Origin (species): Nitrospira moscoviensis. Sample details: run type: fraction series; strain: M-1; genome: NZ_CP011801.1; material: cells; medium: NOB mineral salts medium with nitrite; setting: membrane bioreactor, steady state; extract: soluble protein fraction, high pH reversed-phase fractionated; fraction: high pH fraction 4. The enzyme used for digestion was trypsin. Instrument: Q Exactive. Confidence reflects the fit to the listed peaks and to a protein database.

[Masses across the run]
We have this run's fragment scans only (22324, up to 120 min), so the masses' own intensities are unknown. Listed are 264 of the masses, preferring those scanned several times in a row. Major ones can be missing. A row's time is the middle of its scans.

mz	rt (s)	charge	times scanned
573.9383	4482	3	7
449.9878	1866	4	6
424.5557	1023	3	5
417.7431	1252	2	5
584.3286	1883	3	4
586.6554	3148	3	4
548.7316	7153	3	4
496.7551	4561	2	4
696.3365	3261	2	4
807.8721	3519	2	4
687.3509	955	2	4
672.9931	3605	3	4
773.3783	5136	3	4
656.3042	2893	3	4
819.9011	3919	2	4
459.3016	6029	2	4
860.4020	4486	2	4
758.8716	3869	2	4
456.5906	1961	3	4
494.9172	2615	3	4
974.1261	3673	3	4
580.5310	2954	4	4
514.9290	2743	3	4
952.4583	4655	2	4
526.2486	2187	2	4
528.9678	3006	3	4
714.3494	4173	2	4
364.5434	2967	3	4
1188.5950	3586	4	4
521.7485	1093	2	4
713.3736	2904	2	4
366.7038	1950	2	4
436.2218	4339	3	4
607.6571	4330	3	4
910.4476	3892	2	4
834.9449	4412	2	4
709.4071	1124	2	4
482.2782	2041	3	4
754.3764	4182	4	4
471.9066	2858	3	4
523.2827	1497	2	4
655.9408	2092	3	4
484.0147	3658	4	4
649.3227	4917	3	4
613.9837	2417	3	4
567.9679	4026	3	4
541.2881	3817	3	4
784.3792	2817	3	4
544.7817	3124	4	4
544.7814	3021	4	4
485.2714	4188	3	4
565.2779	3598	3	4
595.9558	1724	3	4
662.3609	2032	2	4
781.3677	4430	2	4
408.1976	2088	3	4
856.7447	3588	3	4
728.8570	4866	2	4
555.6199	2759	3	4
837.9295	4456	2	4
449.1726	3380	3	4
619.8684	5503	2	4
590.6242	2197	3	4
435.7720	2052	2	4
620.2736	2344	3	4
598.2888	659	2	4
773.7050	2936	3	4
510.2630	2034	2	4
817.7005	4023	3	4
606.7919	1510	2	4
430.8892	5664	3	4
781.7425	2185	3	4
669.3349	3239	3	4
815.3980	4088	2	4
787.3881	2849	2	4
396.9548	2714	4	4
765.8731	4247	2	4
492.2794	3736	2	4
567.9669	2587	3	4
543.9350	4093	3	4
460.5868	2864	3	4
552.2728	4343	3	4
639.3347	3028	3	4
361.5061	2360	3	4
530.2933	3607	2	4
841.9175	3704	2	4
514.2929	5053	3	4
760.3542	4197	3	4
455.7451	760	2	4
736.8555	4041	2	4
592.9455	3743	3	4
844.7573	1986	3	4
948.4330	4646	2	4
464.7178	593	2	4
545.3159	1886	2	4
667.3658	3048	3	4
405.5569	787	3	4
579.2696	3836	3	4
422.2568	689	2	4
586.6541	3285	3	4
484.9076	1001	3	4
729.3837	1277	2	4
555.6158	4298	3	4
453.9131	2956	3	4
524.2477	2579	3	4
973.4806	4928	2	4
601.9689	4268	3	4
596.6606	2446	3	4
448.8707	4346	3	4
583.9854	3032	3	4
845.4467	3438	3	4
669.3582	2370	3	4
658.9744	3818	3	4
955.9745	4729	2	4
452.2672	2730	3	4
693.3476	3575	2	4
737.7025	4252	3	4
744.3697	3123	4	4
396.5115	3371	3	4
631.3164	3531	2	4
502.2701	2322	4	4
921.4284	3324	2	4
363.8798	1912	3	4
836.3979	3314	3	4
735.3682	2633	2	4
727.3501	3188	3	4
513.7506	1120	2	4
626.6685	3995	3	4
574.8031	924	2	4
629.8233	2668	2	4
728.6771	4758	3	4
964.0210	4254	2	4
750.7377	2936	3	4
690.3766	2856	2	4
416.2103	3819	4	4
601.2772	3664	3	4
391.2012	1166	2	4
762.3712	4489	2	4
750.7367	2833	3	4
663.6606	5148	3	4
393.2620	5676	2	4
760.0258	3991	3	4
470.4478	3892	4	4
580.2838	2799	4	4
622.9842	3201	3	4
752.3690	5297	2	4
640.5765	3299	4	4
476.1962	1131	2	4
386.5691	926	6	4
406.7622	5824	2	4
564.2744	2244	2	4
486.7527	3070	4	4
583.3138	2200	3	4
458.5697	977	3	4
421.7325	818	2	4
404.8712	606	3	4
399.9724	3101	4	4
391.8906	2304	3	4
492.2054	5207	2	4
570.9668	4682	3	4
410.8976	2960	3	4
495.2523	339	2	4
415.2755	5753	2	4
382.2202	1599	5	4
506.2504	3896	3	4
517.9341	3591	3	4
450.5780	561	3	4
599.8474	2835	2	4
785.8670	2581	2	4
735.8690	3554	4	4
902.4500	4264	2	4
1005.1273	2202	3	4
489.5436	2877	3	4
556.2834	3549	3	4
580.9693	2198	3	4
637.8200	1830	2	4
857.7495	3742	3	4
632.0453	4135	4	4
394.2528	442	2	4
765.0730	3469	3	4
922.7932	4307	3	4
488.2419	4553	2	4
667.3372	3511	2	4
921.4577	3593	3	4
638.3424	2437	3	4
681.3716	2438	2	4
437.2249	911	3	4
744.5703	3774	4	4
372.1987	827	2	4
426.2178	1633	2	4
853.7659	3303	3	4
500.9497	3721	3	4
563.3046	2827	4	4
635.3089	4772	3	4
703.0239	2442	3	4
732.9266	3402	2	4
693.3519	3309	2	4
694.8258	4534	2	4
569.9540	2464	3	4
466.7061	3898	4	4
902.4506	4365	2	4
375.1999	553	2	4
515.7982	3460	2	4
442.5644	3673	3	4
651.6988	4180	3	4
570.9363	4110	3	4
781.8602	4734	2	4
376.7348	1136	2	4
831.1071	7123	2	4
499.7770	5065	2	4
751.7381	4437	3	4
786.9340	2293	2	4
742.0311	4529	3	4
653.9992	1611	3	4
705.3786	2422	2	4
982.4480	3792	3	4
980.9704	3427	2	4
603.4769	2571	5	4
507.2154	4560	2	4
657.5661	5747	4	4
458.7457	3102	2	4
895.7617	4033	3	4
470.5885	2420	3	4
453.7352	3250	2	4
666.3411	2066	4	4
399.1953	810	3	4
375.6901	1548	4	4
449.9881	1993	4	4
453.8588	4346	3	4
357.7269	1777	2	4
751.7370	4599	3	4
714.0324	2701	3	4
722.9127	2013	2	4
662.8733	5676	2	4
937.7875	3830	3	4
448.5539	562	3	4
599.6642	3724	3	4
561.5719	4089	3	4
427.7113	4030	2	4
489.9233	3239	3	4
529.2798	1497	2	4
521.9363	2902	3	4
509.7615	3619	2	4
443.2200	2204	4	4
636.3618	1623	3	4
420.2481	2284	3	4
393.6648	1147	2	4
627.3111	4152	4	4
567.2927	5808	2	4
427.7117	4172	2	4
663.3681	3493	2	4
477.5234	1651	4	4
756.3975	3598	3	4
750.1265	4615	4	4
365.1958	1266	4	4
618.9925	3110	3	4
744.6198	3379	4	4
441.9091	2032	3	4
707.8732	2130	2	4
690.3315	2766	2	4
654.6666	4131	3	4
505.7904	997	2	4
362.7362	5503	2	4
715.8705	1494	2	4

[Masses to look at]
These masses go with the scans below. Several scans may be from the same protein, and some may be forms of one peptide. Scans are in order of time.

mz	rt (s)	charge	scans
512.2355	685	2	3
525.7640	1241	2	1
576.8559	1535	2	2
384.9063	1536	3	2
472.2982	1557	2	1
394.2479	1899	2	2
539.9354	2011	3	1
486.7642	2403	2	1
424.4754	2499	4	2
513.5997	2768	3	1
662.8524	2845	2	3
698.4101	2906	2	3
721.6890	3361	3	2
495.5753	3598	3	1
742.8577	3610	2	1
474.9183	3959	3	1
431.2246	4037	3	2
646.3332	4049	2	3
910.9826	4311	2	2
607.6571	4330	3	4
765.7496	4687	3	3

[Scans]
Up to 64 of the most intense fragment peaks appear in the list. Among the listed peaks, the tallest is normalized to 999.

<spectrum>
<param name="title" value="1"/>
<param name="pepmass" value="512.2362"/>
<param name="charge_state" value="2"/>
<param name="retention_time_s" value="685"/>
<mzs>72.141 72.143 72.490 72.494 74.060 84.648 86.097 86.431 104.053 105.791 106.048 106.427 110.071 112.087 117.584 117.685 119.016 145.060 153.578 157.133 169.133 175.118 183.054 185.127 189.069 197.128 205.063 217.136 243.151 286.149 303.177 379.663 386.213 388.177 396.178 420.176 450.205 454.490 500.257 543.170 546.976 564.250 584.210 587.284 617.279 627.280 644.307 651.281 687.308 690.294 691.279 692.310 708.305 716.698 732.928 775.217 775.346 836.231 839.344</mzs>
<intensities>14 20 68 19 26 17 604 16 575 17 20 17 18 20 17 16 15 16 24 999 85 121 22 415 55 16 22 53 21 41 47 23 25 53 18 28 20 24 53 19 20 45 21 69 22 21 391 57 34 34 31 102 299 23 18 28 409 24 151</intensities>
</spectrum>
Marked peaks: [(175.118, "y1"), (303.177, "y2"), (450.205, "y3"), (564.250, "y4"), (651.281, "y5"), (708.305, "y6"), (839.344, "y7"), (420.176, "y7 2+"), (185.127, "b2"), (286.149, "y2-NH3"), (386.213, "y3-CH4SO"), (500.257, "y4-CH4SO"), (587.284, "y5-CH4SO"), (644.307, "y6-CH4SO"), (690.294, "y6-H2O"), (691.279, "y6-NH3"), (775.346, "y7-CH4SO"), (388.177, "y7-CH4SO 2+"), (157.133, "a2"), (145.060, "int(GS)"), (189.069, "int(MG)"), (86.097, "immonium L/I"), (104.053, "immonium M"), (112.087, "immonium R-NH3")]
Possible sequences:
  ALMGSNM[+15.9949]QR (0.99)

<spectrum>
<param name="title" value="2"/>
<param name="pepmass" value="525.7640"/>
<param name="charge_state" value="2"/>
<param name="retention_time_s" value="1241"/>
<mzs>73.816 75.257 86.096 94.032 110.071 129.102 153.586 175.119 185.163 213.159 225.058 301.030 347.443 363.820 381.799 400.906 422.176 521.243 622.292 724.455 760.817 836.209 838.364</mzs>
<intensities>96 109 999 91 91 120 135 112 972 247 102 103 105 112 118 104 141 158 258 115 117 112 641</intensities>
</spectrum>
Marked peaks: [(175.119, "y1"), (422.176, "y3"), (521.243, "y4"), (622.292, "y5"), (838.364, "y7"), (213.159, "b2"), (185.163, "a2"), (86.096, "immonium L/I")]
Possible sequences:
  LVSETVSC[+57.0215]R (0.99)

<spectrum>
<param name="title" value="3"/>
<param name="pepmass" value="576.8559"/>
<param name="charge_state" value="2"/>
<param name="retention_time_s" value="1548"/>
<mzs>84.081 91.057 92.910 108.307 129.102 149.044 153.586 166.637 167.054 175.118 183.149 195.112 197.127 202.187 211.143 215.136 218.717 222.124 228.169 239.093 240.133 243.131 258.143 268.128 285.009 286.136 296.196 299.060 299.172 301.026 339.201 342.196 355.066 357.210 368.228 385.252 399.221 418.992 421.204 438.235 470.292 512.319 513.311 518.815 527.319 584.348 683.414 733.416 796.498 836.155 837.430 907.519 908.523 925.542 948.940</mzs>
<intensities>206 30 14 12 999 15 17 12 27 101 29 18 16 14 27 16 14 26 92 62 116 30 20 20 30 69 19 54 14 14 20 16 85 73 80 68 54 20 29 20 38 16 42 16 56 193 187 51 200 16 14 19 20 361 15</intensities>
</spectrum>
Marked peaks: [(175.118, "y1"), (385.252, "y3"), (513.311, "y4"), (584.348, "y5"), (683.414, "y6"), (796.498, "y7"), (925.542, "y8"), (527.319, "y9 2+"), (228.169, "b2"), (357.210, "b3"), (470.292, "b4"), (368.228, "y3-NH3"), (908.523, "y8-NH3"), (211.143, "b2-NH3"), (339.201, "b3-H2O"), (215.136, "int(EL-CO)"), (240.133, "int(KE-H2O)"), (243.131, "int(EL)"), (258.143, "int(KE)"), (84.081, "immonium K-NH3")]
Possible sequences:
  VKELVAQPIR (0.99)

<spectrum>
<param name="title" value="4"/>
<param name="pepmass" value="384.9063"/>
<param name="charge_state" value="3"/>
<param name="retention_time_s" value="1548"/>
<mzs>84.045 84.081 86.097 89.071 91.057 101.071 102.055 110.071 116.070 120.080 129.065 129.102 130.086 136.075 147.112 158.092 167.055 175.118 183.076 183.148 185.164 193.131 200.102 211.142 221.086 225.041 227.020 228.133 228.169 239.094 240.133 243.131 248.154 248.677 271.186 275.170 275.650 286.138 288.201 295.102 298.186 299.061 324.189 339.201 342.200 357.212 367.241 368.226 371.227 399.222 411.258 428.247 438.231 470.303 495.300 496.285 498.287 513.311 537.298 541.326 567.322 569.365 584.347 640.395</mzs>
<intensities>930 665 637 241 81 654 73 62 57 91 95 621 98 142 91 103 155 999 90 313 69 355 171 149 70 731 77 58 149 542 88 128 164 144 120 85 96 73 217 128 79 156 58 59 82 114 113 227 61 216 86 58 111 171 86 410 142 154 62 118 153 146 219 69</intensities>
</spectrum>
Same neutral mass as scan 3, at another charge and at about the same time. The peaks in common include scan 3's b2, b3, y1, y4 and y5.
Marked peaks: [(175.118, "y1"), (288.201, "y2"), (193.131, "y3 2+"), (513.311, "y4"), (584.347, "y5"), (228.169, "b2"), (357.212, "b3"), (569.365, "b5"), (640.395, "b6"), (158.092, "y1-NH3"), (367.241, "y3-H2O"), (368.226, "y3-NH3"), (495.300, "y4-H2O"), (496.285, "y4-NH3"), (567.322, "y5-NH3"), (211.142, "b2-NH3"), (339.201, "b3-H2O"), (324.189, "int(ELV-H2O)"), (342.200, "int(ELV)"), (371.227, "int(KEL)"), (84.045, "immonium E-H2O"), (84.081, "immonium K-NH3"), (86.097, "immonium L/I"), (101.071, "immonium Q"), (102.055, "immonium E")]
Possible sequences:
  VKELVAQPIR (0.99)

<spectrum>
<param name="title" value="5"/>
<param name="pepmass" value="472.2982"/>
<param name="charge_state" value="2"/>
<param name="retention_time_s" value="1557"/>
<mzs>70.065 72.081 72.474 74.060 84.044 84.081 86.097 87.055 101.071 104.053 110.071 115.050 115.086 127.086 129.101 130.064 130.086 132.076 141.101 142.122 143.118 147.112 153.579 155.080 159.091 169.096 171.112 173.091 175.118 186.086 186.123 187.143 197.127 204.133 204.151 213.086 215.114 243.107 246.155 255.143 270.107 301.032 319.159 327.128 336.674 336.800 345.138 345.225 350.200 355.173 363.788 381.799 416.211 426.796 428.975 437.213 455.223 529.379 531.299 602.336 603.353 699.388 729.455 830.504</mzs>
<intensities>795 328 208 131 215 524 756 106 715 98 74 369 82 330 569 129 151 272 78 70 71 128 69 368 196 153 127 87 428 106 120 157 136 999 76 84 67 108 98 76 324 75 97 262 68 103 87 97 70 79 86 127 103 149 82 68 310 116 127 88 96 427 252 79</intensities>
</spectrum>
Marked peaks: [(175.118, "y1"), (529.379, "y4"), (729.455, "y6"), (830.504, "y7"), (197.127, "b2-H2O"), (187.143, "a2"), (74.060, "immonium T"), (84.044, "immonium E-H2O"), (84.081, "immonium K-NH3"), (86.097, "immonium L/I")]
Possible sequences:
  LTAEILKR (0.90)

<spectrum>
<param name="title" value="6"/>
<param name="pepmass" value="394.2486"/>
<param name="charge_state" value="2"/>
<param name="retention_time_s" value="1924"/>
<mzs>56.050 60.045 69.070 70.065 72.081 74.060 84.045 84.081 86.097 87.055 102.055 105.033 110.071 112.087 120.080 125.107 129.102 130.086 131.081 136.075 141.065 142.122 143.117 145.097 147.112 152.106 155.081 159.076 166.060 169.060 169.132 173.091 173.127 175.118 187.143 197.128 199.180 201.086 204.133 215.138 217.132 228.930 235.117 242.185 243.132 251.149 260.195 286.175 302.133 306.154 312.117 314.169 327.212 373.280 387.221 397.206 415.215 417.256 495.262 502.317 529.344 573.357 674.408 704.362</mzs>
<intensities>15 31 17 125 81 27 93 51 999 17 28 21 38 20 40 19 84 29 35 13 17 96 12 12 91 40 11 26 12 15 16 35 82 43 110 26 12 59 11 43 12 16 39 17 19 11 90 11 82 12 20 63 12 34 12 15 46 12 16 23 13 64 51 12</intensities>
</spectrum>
Relative to scan 5, this peptide measures about 156.10 Da lighter. Shifted by that mass: scan 5's y4 to 373.280 (y3 here), y6 to 573.357 (y5 here), y7 to 674.408 (y6 here).
Marked peaks: [(147.112, "y1"), (260.195, "y2"), (373.280, "y3"), (502.317, "y4"), (573.357, "y5"), (674.408, "y6"), (215.138, "b2"), (286.175, "b3"), (415.215, "b4"), (129.102, "y1-H2O"), (130.086, "y1-NH3"), (242.185, "y2-H2O"), (197.128, "b2-H2O"), (397.206, "b4-H2O"), (187.143, "a2"), (387.221, "a4"), (145.097, "int(TA-CO)"), (155.081, "int(TA-H2O)"), (173.091, "int(TA)"), (201.086, "int(AE)"), (243.132, "int(EI)"), (302.133, "int(TAE)"), (314.169, "int(AEI)"), (74.060, "immonium T"), (84.045, "immonium E-H2O"), (84.081, "immonium K-NH3"), (86.097, "immonium L/I"), (102.055, "immonium E")]
Possible sequences:
  LTAEILK (0.99)

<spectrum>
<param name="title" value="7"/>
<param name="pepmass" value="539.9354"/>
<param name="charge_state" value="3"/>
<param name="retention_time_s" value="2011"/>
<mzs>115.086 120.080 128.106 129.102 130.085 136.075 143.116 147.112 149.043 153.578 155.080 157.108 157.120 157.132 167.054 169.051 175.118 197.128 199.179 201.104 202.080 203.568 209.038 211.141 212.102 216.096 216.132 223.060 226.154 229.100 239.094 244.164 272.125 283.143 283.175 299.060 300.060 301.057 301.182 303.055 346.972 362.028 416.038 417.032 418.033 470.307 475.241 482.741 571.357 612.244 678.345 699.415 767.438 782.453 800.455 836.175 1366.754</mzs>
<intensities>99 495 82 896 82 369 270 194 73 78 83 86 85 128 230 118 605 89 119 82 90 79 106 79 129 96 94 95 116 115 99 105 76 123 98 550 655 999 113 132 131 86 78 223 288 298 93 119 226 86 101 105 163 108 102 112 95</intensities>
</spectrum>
Marked peaks: [(175.118, "y1"), (470.307, "y4"), (571.357, "y5"), (699.415, "y6"), (800.455, "y7"), (202.080, "b2"), (157.108, "y1-H2O"), (782.453, "y7-H2O")]
Possible sequences:
  SNQNTC[+57.0215]ITQTPVVR (0.90)

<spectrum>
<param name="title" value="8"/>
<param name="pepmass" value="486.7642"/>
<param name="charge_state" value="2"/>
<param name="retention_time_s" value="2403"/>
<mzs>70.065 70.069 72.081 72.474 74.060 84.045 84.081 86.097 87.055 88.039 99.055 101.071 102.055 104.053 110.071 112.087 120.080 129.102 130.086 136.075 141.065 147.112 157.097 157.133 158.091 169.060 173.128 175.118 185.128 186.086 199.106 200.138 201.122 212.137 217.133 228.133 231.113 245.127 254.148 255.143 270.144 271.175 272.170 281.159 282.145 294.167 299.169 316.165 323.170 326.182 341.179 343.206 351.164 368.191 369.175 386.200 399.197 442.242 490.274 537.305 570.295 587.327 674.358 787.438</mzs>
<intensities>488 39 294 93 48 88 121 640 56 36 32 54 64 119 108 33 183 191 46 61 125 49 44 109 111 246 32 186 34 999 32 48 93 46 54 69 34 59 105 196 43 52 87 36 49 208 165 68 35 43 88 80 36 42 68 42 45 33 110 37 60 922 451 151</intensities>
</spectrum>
Marked peaks: [(175.118, "y1"), (272.170, "y2"), (343.206, "y3"), (490.274, "y4"), (587.327, "y5"), (294.167, "y5 2+"), (674.358, "y6"), (787.438, "y7"), (186.086, "b2"), (299.169, "b3"), (386.200, "b4"), (255.143, "y2-NH3"), (326.182, "y3-NH3"), (570.295, "y5-NH3"), (442.242, "y8-H2O 2+"), (169.060, "b2-NH3"), (281.159, "b3-H2O"), (282.145, "b3-NH3"), (368.191, "b4-H2O"), (369.175, "b4-NH3"), (158.091, "a2"), (271.175, "a3"), (173.128, "int(LS-CO)"), (200.138, "int(NL-CO)"), (201.122, "int(LS)"), (217.133, "int(PF-CO)"), (228.133, "int(NL)"), (245.127, "int(PF)"), (316.165, "int(PFA)"), (70.065, "immonium P"), (86.097, "immonium L/I"), (87.055, "immonium N"), (112.087, "immonium R-NH3"), (120.080, "immonium F")]
Possible sequences:
  ANLSPFAPR (0.99)

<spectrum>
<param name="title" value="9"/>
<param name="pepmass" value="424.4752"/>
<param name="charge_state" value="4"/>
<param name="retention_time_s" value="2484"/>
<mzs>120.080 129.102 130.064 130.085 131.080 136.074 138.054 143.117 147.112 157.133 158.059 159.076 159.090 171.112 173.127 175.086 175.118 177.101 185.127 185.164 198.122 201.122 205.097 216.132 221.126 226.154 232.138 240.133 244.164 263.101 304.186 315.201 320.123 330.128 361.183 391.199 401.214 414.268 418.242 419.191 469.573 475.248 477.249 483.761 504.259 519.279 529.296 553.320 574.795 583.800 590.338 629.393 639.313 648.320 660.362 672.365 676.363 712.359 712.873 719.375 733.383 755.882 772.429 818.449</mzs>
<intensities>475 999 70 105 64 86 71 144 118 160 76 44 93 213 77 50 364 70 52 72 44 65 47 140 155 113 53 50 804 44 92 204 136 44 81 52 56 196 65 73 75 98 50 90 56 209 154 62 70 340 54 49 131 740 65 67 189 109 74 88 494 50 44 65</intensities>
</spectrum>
Marked peaks: [(175.118, "y1"), (304.186, "y4 2+"), (418.242, "y6 2+"), (483.761, "y7 2+"), (519.279, "y8 2+"), (583.800, "y9 2+"), (648.320, "y10 2+"), (475.248, "y11 3+"), (755.882, "y12 2+"), (504.259, "y12 3+"), (185.127, "b2"), (529.296, "b5"), (477.249, "y3-NH3"), (590.338, "y4-NH3"), (719.375, "y5-NH3"), (818.449, "y6-NH3"), (574.795, "y9-H2O 2+"), (639.313, "y10-H2O 2+"), (157.133, "a2"), (244.164, "a3"), (131.080, "int(AS-CO)"), (159.076, "int(AS)"), (198.122, "int(SK-H2O)"), (216.132, "int(SK)"), (330.128, "int(EEA)"), (136.074, "immonium Y")]
Possible sequences:
  IASKEEAMVEIYRR (0.99)

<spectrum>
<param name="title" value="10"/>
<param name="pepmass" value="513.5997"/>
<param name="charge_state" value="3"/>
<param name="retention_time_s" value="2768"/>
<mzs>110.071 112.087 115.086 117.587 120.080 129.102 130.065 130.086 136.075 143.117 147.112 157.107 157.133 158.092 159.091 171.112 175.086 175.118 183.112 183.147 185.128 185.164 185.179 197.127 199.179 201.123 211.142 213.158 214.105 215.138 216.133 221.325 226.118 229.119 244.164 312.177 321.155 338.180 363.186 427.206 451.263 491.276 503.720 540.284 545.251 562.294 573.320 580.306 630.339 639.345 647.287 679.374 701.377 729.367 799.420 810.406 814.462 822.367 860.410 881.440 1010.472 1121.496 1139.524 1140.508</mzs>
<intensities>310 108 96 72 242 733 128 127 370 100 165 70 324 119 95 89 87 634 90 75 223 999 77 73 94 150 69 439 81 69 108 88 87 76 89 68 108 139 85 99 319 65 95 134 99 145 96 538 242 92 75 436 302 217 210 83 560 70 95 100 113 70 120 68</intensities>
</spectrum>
Marked peaks: [(175.118, "y1"), (338.180, "y2"), (451.263, "y3"), (580.306, "y4"), (679.374, "y5"), (810.406, "y6"), (881.440, "y7"), (1010.472, "y8"), (1139.524, "y9"), (185.128, "b2"), (729.367, "b7"), (860.410, "b8"), (157.107, "y1-H2O"), (158.092, "y1-NH3"), (321.155, "y2-NH3"), (562.294, "y4-H2O"), (157.133, "a2"), (244.164, "a3"), (701.377, "a7"), (112.087, "immonium R-NH3"), (136.075, "immonium Y")]
Possible sequences:
  IASKEEAMVEIYR (0.99)

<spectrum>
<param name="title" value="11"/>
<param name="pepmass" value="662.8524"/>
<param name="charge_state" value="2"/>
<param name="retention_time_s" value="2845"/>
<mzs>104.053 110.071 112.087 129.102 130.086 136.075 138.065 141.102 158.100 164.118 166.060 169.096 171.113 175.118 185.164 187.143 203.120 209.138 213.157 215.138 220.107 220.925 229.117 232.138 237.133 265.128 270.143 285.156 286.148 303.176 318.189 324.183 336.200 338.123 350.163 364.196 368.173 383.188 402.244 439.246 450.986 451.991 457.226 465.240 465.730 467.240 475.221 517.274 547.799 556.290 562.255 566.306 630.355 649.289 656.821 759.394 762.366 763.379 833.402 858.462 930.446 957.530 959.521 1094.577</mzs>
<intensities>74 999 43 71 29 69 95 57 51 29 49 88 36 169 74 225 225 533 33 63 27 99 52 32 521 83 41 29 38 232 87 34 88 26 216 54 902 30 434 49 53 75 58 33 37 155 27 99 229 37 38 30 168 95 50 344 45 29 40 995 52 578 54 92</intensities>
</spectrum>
Marked peaks: [(175.118, "y1"), (232.138, "y2"), (303.176, "y3"), (402.244, "y4"), (517.274, "y5"), (630.355, "y6"), (759.394, "y7"), (858.462, "y8"), (957.530, "y9"), (547.799, "y10 2+"), (368.173, "b3"), (467.240, "b4"), (566.306, "b5"), (286.148, "y3-NH3"), (350.163, "b3-H2O"), (203.120, "a2"), (439.246, "a4"), (171.113, "int(VA)"), (209.138, "int(VH-CO)"), (229.117, "int(VE)"), (237.133, "int(VH)"), (336.200, "int(VHV)"), (457.226, "int(VELD)"), (465.240, "int(HVVE)"), (104.053, "immonium M"), (110.071, "immonium H"), (112.087, "immonium R-NH3")]
Possible sequences:
  MVHVVELDVAGR (0.99)

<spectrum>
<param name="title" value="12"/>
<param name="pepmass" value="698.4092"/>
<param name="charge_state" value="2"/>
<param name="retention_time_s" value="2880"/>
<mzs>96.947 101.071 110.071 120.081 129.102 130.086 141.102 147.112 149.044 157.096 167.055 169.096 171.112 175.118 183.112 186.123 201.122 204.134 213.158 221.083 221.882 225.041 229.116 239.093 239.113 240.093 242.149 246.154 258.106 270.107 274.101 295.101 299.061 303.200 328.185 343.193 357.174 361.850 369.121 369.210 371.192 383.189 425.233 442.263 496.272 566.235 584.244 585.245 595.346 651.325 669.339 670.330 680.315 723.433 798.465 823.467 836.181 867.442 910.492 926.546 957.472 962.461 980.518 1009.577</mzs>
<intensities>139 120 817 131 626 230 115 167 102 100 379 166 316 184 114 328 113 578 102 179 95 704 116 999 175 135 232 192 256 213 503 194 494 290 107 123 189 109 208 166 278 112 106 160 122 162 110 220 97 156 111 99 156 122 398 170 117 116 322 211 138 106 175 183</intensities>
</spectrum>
Marked peaks: [(147.112, "y1"), (204.134, "y2"), (303.200, "y3"), (798.465, "y8"), (926.546, "y9"), (171.112, "b2"), (242.149, "b3"), (371.192, "b4"), (867.442, "b9"), (129.102, "y1-H2O"), (130.086, "y1-NH3"), (186.123, "y2-H2O"), (343.193, "a4")]
Possible sequences:
  IGAEVKPGDILVGK (0.99)

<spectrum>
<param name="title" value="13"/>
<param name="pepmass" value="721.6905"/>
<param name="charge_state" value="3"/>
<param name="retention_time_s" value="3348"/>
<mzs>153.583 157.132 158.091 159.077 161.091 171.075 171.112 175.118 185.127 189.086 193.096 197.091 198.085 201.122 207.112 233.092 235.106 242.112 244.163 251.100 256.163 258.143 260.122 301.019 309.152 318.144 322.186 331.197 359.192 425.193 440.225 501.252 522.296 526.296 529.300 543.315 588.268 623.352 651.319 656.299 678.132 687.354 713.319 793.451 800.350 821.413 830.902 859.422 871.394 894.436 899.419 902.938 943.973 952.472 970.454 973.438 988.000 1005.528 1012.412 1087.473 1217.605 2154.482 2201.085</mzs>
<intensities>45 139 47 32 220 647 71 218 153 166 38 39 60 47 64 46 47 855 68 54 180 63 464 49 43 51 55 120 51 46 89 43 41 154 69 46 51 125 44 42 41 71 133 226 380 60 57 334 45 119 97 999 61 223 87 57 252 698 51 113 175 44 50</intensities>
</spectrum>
Marked peaks: [(175.118, "y1"), (322.186, "y2"), (522.296, "y4"), (623.352, "y5"), (793.451, "y7"), (1005.528, "y9"), (1217.605, "y11"), (687.354, "y12 2+"), (830.902, "y15 2+"), (859.422, "y16 2+"), (902.938, "y17 2+"), (952.472, "y18 2+"), (988.000, "y19 2+"), (189.086, "b2"), (260.122, "b3"), (359.192, "b4"), (158.091, "y1-NH3"), (894.436, "y17-NH3 2+"), (171.075, "b2-H2O"), (242.112, "b3-H2O"), (161.091, "a2"), (331.197, "a4"), (159.077, "int(SA)"), (171.112, "int(AV)"), (201.122, "int(VT)"), (207.112, "int(SF-CO)"), (235.106, "int(SF)"), (258.143, "int(SAV)"), (440.225, "int(ARPD)")]
Possible sequences:
  TSAVSGSEARPDPDAVTISFR (0.99)

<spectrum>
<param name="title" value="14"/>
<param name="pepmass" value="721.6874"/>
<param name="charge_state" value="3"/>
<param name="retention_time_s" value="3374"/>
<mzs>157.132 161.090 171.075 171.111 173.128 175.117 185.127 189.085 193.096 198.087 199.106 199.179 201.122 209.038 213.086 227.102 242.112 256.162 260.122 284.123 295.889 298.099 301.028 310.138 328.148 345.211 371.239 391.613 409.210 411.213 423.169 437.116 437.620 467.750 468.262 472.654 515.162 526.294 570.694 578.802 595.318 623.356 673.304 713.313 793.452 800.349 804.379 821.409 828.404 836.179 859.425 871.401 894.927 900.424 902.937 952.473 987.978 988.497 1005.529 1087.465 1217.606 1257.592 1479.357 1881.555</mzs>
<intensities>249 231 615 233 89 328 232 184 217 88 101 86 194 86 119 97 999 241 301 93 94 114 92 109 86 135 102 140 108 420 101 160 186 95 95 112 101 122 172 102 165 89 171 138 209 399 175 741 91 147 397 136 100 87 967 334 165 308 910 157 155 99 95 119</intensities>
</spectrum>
Same precursor as scan 13 and at about the same time. Recurring here: that scan's b3, y1, y7, y9, y11, y16 2+, y17 2+ and y18 2+.
Marked peaks: [(175.117, "y1"), (793.452, "y7"), (1005.529, "y9"), (1217.606, "y11"), (859.425, "y16 2+"), (902.937, "y17 2+"), (952.473, "y18 2+"), (189.085, "b2"), (260.122, "b3"), (988.497, "y9-NH3"), (171.075, "b2-H2O"), (242.112, "b3-H2O"), (161.090, "a2"), (171.111, "int(AV)"), (173.128, "int(VT-CO)"), (201.122, "int(VT)"), (213.086, "int(PD)"), (284.123, "int(PDA)"), (310.138, "int(PDP)")]
Possible sequences:
  TSAVSGSEARPDPDAVTISFR (0.90)

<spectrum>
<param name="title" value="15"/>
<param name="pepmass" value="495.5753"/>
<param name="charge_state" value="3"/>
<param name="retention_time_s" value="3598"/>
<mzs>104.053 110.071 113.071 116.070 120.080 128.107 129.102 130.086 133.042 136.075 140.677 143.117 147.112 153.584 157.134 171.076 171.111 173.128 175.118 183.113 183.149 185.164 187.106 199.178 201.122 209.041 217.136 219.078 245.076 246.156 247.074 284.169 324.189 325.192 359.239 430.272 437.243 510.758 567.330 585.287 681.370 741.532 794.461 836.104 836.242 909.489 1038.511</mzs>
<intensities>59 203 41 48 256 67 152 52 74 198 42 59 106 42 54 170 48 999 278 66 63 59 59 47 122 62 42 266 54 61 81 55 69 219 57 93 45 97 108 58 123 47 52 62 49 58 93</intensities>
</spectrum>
Marked peaks: [(175.118, "y1"), (246.156, "y2"), (359.239, "y3"), (430.272, "y4"), (567.330, "y5"), (284.169, "y5 2+"), (681.370, "y6"), (794.461, "y7"), (909.489, "y8"), (1038.511, "y9"), (585.287, "y10 2+"), (201.122, "b2"), (510.758, "y9-H2O 2+"), (183.113, "b2-H2O"), (173.128, "a2"), (219.078, "int(DM-CO)"), (245.076, "int(ED)"), (247.074, "int(DM)"), (104.053, "immonium M"), (110.071, "immonium H")]
Possible sequences:
  SIDMEDLNHALAR (0.99)

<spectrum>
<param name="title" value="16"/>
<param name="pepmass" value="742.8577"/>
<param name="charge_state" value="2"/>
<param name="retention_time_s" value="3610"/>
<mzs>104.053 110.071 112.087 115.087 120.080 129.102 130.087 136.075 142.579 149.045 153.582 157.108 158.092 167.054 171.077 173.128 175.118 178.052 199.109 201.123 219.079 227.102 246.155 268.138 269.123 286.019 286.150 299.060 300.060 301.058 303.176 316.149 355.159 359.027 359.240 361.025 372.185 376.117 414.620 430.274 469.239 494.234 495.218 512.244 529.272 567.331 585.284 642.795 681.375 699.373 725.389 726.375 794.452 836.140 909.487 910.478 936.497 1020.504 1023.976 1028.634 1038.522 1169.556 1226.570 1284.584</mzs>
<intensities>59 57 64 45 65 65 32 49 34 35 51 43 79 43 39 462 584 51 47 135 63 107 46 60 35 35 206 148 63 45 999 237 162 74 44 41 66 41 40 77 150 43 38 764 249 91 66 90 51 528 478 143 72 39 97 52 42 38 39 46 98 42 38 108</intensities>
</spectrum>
Same neutral mass as scan 15, in a different charge state and at about the same time. Recurring here: that scan's y3, y4, y5, y6, y7, y8, y9 and y10 2+.
Marked peaks: [(175.118, "y1"), (246.155, "y2"), (359.240, "y3"), (430.274, "y4"), (567.331, "y5"), (681.375, "y6"), (794.452, "y7"), (909.487, "y8"), (1038.522, "y9"), (1169.556, "y10"), (585.284, "y10 2+"), (1284.584, "y11"), (642.795, "y11 2+"), (201.123, "b2"), (316.149, "b3"), (157.108, "y1-H2O"), (158.092, "y1-NH3"), (1020.504, "y9-H2O"), (173.128, "a2"), (376.117, "int(DME)"), (104.053, "immonium M"), (110.071, "immonium H"), (112.087, "immonium R-NH3")]
Possible sequences:
  SIDMEDLNHALAR (0.99)

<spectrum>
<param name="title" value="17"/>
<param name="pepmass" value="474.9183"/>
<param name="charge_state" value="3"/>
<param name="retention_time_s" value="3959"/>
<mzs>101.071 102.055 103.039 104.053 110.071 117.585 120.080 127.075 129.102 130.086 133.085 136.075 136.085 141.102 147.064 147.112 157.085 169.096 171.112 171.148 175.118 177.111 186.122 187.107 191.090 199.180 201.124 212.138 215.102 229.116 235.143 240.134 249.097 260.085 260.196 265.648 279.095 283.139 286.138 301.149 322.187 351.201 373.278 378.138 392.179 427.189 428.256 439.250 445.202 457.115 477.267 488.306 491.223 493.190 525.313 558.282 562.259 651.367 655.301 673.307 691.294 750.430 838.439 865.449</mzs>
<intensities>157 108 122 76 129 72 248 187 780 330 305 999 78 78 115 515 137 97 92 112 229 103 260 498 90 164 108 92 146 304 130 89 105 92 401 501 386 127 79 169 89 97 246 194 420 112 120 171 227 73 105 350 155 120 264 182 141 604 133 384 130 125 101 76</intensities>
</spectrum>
Marked peaks: [(147.112, "y1"), (260.196, "y2"), (373.278, "y3"), (488.306, "y4"), (651.367, "y5"), (750.430, "y6"), (865.449, "y7"), (186.122, "b2"), (301.149, "b3"), (445.202, "b5"), (558.282, "b6"), (673.307, "b7"), (129.102, "y1-H2O"), (130.086, "y1-NH3"), (169.096, "b2-NH3"), (283.139, "b3-H2O"), (427.189, "b5-H2O"), (655.301, "b7-H2O"), (260.085, "int(DSG)"), (286.138, "int(GLD)"), (392.179, "int(YDL)"), (493.190, "int(DVYD)"), (136.075, "immonium Y")]
Possible sequences:
  GKDSGLDVYDLIK (0.99)

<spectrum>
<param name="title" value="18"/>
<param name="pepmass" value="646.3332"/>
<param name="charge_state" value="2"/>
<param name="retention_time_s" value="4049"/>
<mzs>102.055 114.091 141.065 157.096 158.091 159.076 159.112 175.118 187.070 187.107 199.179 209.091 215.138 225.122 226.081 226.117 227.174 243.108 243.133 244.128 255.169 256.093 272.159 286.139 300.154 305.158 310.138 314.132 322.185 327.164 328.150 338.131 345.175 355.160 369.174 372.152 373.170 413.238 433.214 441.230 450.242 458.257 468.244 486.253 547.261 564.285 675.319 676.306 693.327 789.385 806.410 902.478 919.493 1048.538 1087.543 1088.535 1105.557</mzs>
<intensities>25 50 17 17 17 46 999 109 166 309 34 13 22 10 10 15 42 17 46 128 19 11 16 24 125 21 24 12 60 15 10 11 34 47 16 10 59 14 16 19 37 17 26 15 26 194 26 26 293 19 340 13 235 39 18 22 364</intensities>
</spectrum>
Marked peaks: [(175.118, "y1"), (322.185, "y2"), (450.242, "y3"), (564.285, "y4"), (693.327, "y5"), (806.410, "y6"), (919.493, "y7"), (1048.538, "y8"), (1105.557, "y9"), (187.107, "b2"), (244.128, "b3"), (373.170, "b4"), (486.253, "b5"), (158.091, "y1-NH3"), (305.158, "y2-NH3"), (433.214, "y3-NH3"), (547.261, "y4-NH3"), (675.319, "y5-H2O"), (676.306, "y5-NH3"), (789.385, "y6-NH3"), (1087.543, "y9-H2O"), (1088.535, "y9-NH3"), (226.117, "b3-H2O"), (355.160, "b4-H2O"), (468.244, "b5-H2O"), (159.112, "a2"), (345.175, "a4"), (458.257, "a5"), (157.096, "int(VG)"), (159.076, "int(GE-CO)"), (187.070, "int(GE)"), (199.179, "int(LL-CO)"), (215.138, "int(EL-CO)"), (225.122, "int(EL-H2O)"), (227.174, "int(LL)"), (243.108, "int(NQ)"), (243.133, "int(EL)"), (286.139, "int(VGE)"), (300.154, "int(GEL)"), (372.152, "int(ENQ)"), (413.238, "int(GELL)"), (102.055, "immonium E")]
Possible sequences:
  SVGELLENQFR (0.99)

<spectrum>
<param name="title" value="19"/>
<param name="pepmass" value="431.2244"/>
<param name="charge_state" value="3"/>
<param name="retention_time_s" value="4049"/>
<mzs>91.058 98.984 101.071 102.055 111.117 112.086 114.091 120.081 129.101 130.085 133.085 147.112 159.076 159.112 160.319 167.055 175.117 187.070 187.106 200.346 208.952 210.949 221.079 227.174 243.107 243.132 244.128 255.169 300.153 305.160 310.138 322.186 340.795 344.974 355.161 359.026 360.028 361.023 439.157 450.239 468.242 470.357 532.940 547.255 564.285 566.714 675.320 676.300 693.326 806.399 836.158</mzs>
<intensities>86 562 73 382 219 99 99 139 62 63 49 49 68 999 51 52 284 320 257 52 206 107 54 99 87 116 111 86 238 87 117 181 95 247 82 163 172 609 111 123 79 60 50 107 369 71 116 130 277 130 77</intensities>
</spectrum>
The same neutral mass as scan 18, in a different charge state and at about the same time. The peaks in common include scan 18's b2, b3, y1, y2, y3, y4 and y5.
Marked peaks: [(175.117, "y1"), (322.186, "y2"), (450.239, "y3"), (564.285, "y4"), (693.326, "y5"), (187.106, "b2"), (244.128, "b3"), (305.160, "y2-NH3"), (547.255, "y4-NH3"), (675.320, "y5-H2O"), (676.300, "y5-NH3"), (355.161, "b4-H2O"), (468.242, "b5-H2O"), (159.112, "a2"), (300.153, "int(GEL)"), (101.071, "immonium Q"), (102.055, "immonium E"), (112.086, "immonium R-NH3"), (120.081, "immonium F")]
Possible sequences:
  SVGELLENQFR (0.99)

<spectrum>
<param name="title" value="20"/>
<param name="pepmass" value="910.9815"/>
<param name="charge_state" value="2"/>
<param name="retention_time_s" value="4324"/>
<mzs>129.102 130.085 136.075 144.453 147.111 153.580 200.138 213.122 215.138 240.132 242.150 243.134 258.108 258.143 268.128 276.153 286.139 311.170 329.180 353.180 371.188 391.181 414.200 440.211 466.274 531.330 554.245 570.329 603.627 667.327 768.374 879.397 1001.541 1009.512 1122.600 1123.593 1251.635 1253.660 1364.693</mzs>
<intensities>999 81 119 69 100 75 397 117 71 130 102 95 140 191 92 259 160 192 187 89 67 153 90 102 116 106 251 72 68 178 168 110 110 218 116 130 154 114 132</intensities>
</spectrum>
Marked peaks: [(147.111, "y1"), (276.153, "y2"), (391.181, "y3"), (554.245, "y4"), (667.327, "y5"), (768.374, "y6"), (1009.512, "y8"), (1122.600, "y9"), (1251.635, "y10"), (200.138, "b2"), (329.180, "b3"), (570.329, "b5"), (129.102, "y1-H2O"), (130.085, "y1-NH3"), (258.143, "y2-H2O"), (879.397, "y7-NH3"), (311.170, "b3-H2O"), (440.211, "b4-NH3"), (215.138, "int(TL)"), (242.150, "int(QI)"), (243.134, "int(IE)"), (258.108, "int(EQ)"), (353.180, "int(EQI-H2O)"), (371.188, "int(EQI)"), (136.075, "immonium Y")]
Possible sequences:
  AKEQIEILQTLYDEK (0.99)

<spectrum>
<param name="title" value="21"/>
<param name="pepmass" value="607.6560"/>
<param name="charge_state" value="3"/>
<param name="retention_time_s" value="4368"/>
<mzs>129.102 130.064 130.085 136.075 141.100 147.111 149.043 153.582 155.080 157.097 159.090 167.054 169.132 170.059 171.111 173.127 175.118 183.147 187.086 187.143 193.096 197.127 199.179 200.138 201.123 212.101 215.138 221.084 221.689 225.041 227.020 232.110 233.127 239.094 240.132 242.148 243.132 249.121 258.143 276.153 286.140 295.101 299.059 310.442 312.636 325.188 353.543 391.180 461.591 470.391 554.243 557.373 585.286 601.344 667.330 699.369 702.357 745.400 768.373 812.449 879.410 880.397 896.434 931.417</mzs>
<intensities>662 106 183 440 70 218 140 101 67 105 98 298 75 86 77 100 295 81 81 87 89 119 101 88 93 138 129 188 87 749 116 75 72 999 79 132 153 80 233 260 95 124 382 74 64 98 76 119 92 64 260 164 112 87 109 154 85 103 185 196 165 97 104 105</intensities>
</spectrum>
Same neutral mass as scan 20, at another charge. Shared peaks include scan 20's b2, y1, y2, y3, y4, y5 and y6.
Marked peaks: [(147.111, "y1"), (276.153, "y2"), (391.180, "y3"), (554.243, "y4"), (667.330, "y5"), (768.373, "y6"), (896.434, "y7"), (200.138, "b2"), (699.369, "b6"), (812.449, "b7"), (129.102, "y1-H2O"), (130.085, "y1-NH3"), (258.143, "y2-H2O"), (187.086, "y3-H2O 2+"), (879.410, "y7-NH3"), (136.075, "immonium Y")]
Possible sequences:
  AKEQIEILQTLYDEK (0.99)

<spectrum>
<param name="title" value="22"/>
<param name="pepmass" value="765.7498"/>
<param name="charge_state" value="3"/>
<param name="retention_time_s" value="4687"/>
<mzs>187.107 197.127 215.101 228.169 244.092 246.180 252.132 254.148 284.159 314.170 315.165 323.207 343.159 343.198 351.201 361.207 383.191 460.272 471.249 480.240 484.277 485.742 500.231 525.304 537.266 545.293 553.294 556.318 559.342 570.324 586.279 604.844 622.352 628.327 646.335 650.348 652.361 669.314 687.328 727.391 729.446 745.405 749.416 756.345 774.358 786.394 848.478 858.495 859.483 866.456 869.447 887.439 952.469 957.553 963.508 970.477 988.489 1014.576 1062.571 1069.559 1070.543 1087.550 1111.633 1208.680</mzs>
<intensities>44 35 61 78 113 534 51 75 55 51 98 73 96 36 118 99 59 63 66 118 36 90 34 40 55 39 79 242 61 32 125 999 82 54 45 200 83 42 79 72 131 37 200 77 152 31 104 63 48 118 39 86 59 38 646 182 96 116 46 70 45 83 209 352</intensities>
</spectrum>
Marked peaks: [(246.180, "y2"), (361.207, "y3"), (460.272, "y4"), (559.342, "y5"), (729.446, "y7"), (858.495, "y8"), (957.553, "y9"), (1014.576, "y10"), (1111.633, "y11"), (556.318, "y11 2+"), (1208.680, "y12"), (604.844, "y12 2+"), (244.092, "b3"), (343.159, "b4"), (471.249, "b5"), (586.279, "b6"), (687.328, "b7"), (774.358, "b8"), (887.439, "b9"), (988.489, "b10"), (1087.550, "b11"), (228.169, "y2-H2O"), (343.198, "y3-H2O"), (669.314, "b7-H2O"), (756.345, "b8-H2O"), (970.477, "b10-H2O"), (485.742, "b10-H2O 2+"), (315.165, "a4"), (187.107, "int(DV-CO)"), (197.127, "int(VP)"), (215.101, "int(DV)"), (252.132, "int(PPG)"), (254.148, "int(PGV)"), (314.170, "int(VVD)"), (351.201, "int(VPPG)"), (383.191, "int(PGVE)"), (480.240, "int(PPGVE)"), (537.266, "int(PPGVEG)"), (553.294, "int(PGVEGI)")]
Possible sequences:
  AGDVKDTSLTVPPGVEGIVVDVK (0.99)

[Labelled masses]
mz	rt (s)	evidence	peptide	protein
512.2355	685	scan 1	ALMGSNM[+15.9949]QR	rpoB
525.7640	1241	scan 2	LVSETVSC[+57.0215]R	rpoB
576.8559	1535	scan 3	VKELVAQPIR	pnp
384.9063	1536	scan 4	VKELVAQPIR	pnp
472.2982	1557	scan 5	LTAEILKR	rpoB
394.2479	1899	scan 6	LTAEILK	rpoB
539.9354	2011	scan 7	SNQNTC[+57.0215]ITQTPVVR	rpoB
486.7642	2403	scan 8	ANLSPFAPR	pnp
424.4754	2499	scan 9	IASKEEAMVEIYRR	rpoB
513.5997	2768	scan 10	IASKEEAMVEIYR	rpoB
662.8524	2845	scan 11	MVHVVELDVAGR	pnp
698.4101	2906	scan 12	IGAEVKPGDILVGK	rpoB
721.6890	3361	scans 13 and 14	TSAVSGSEARPDPDAVTISFR	Sigma-54 dependent transcriptional regulator (A0A0K2GG98)
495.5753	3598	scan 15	SIDMEDLNHALAR	Sigma-54 dependent transcriptional regulator (A0A0K2GG98)
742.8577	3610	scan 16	SIDMEDLNHALAR	Sigma-54 dependent transcriptional regulator (A0A0K2GG98)
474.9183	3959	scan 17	GKDSGLDVYDLIK	rpoB
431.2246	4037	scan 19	SVGELLENQFR	rpoB
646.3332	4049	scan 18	SVGELLENQFR	rpoB
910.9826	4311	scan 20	AKEQIEILQTLYDEK	rpoB
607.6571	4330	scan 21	AKEQIEILQTLYDEK	rpoB
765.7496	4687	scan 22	AGDVKDTSLTVPPGVEGIVVDVK	rpoB

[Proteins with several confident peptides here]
- Scans 1, 2, 5, 6, 7, 9, 10, 12, 17, 18, 19, 20, 21 and 22: 12 peptides of DNA-directed RNA polymerase subunit beta (rpoB, A0A0K2GAJ6). These scans cover residues 363-376, 462-472, 636-644, 686-694, 751-763, 767-780, 881-894, 918-940, 1012-1019 and 1046-1060 of its 1318 residues.
- Scans 3, 4, 8 and 11: 3 peptides of Polyribonucleotide nucleotidyltransferase (pnp, A0A0K2GJQ2). These scans cover residues 1-12, 244-253 and 544-552 of its 705 residues.
- Scans 13, 14, 15 and 16: 2 peptides of Sigma-54 dependent transcriptional regulator (NITMOv2_3257, A0A0K2GG98). These scans cover residues 104-116 and 400-420 of its 467 residues.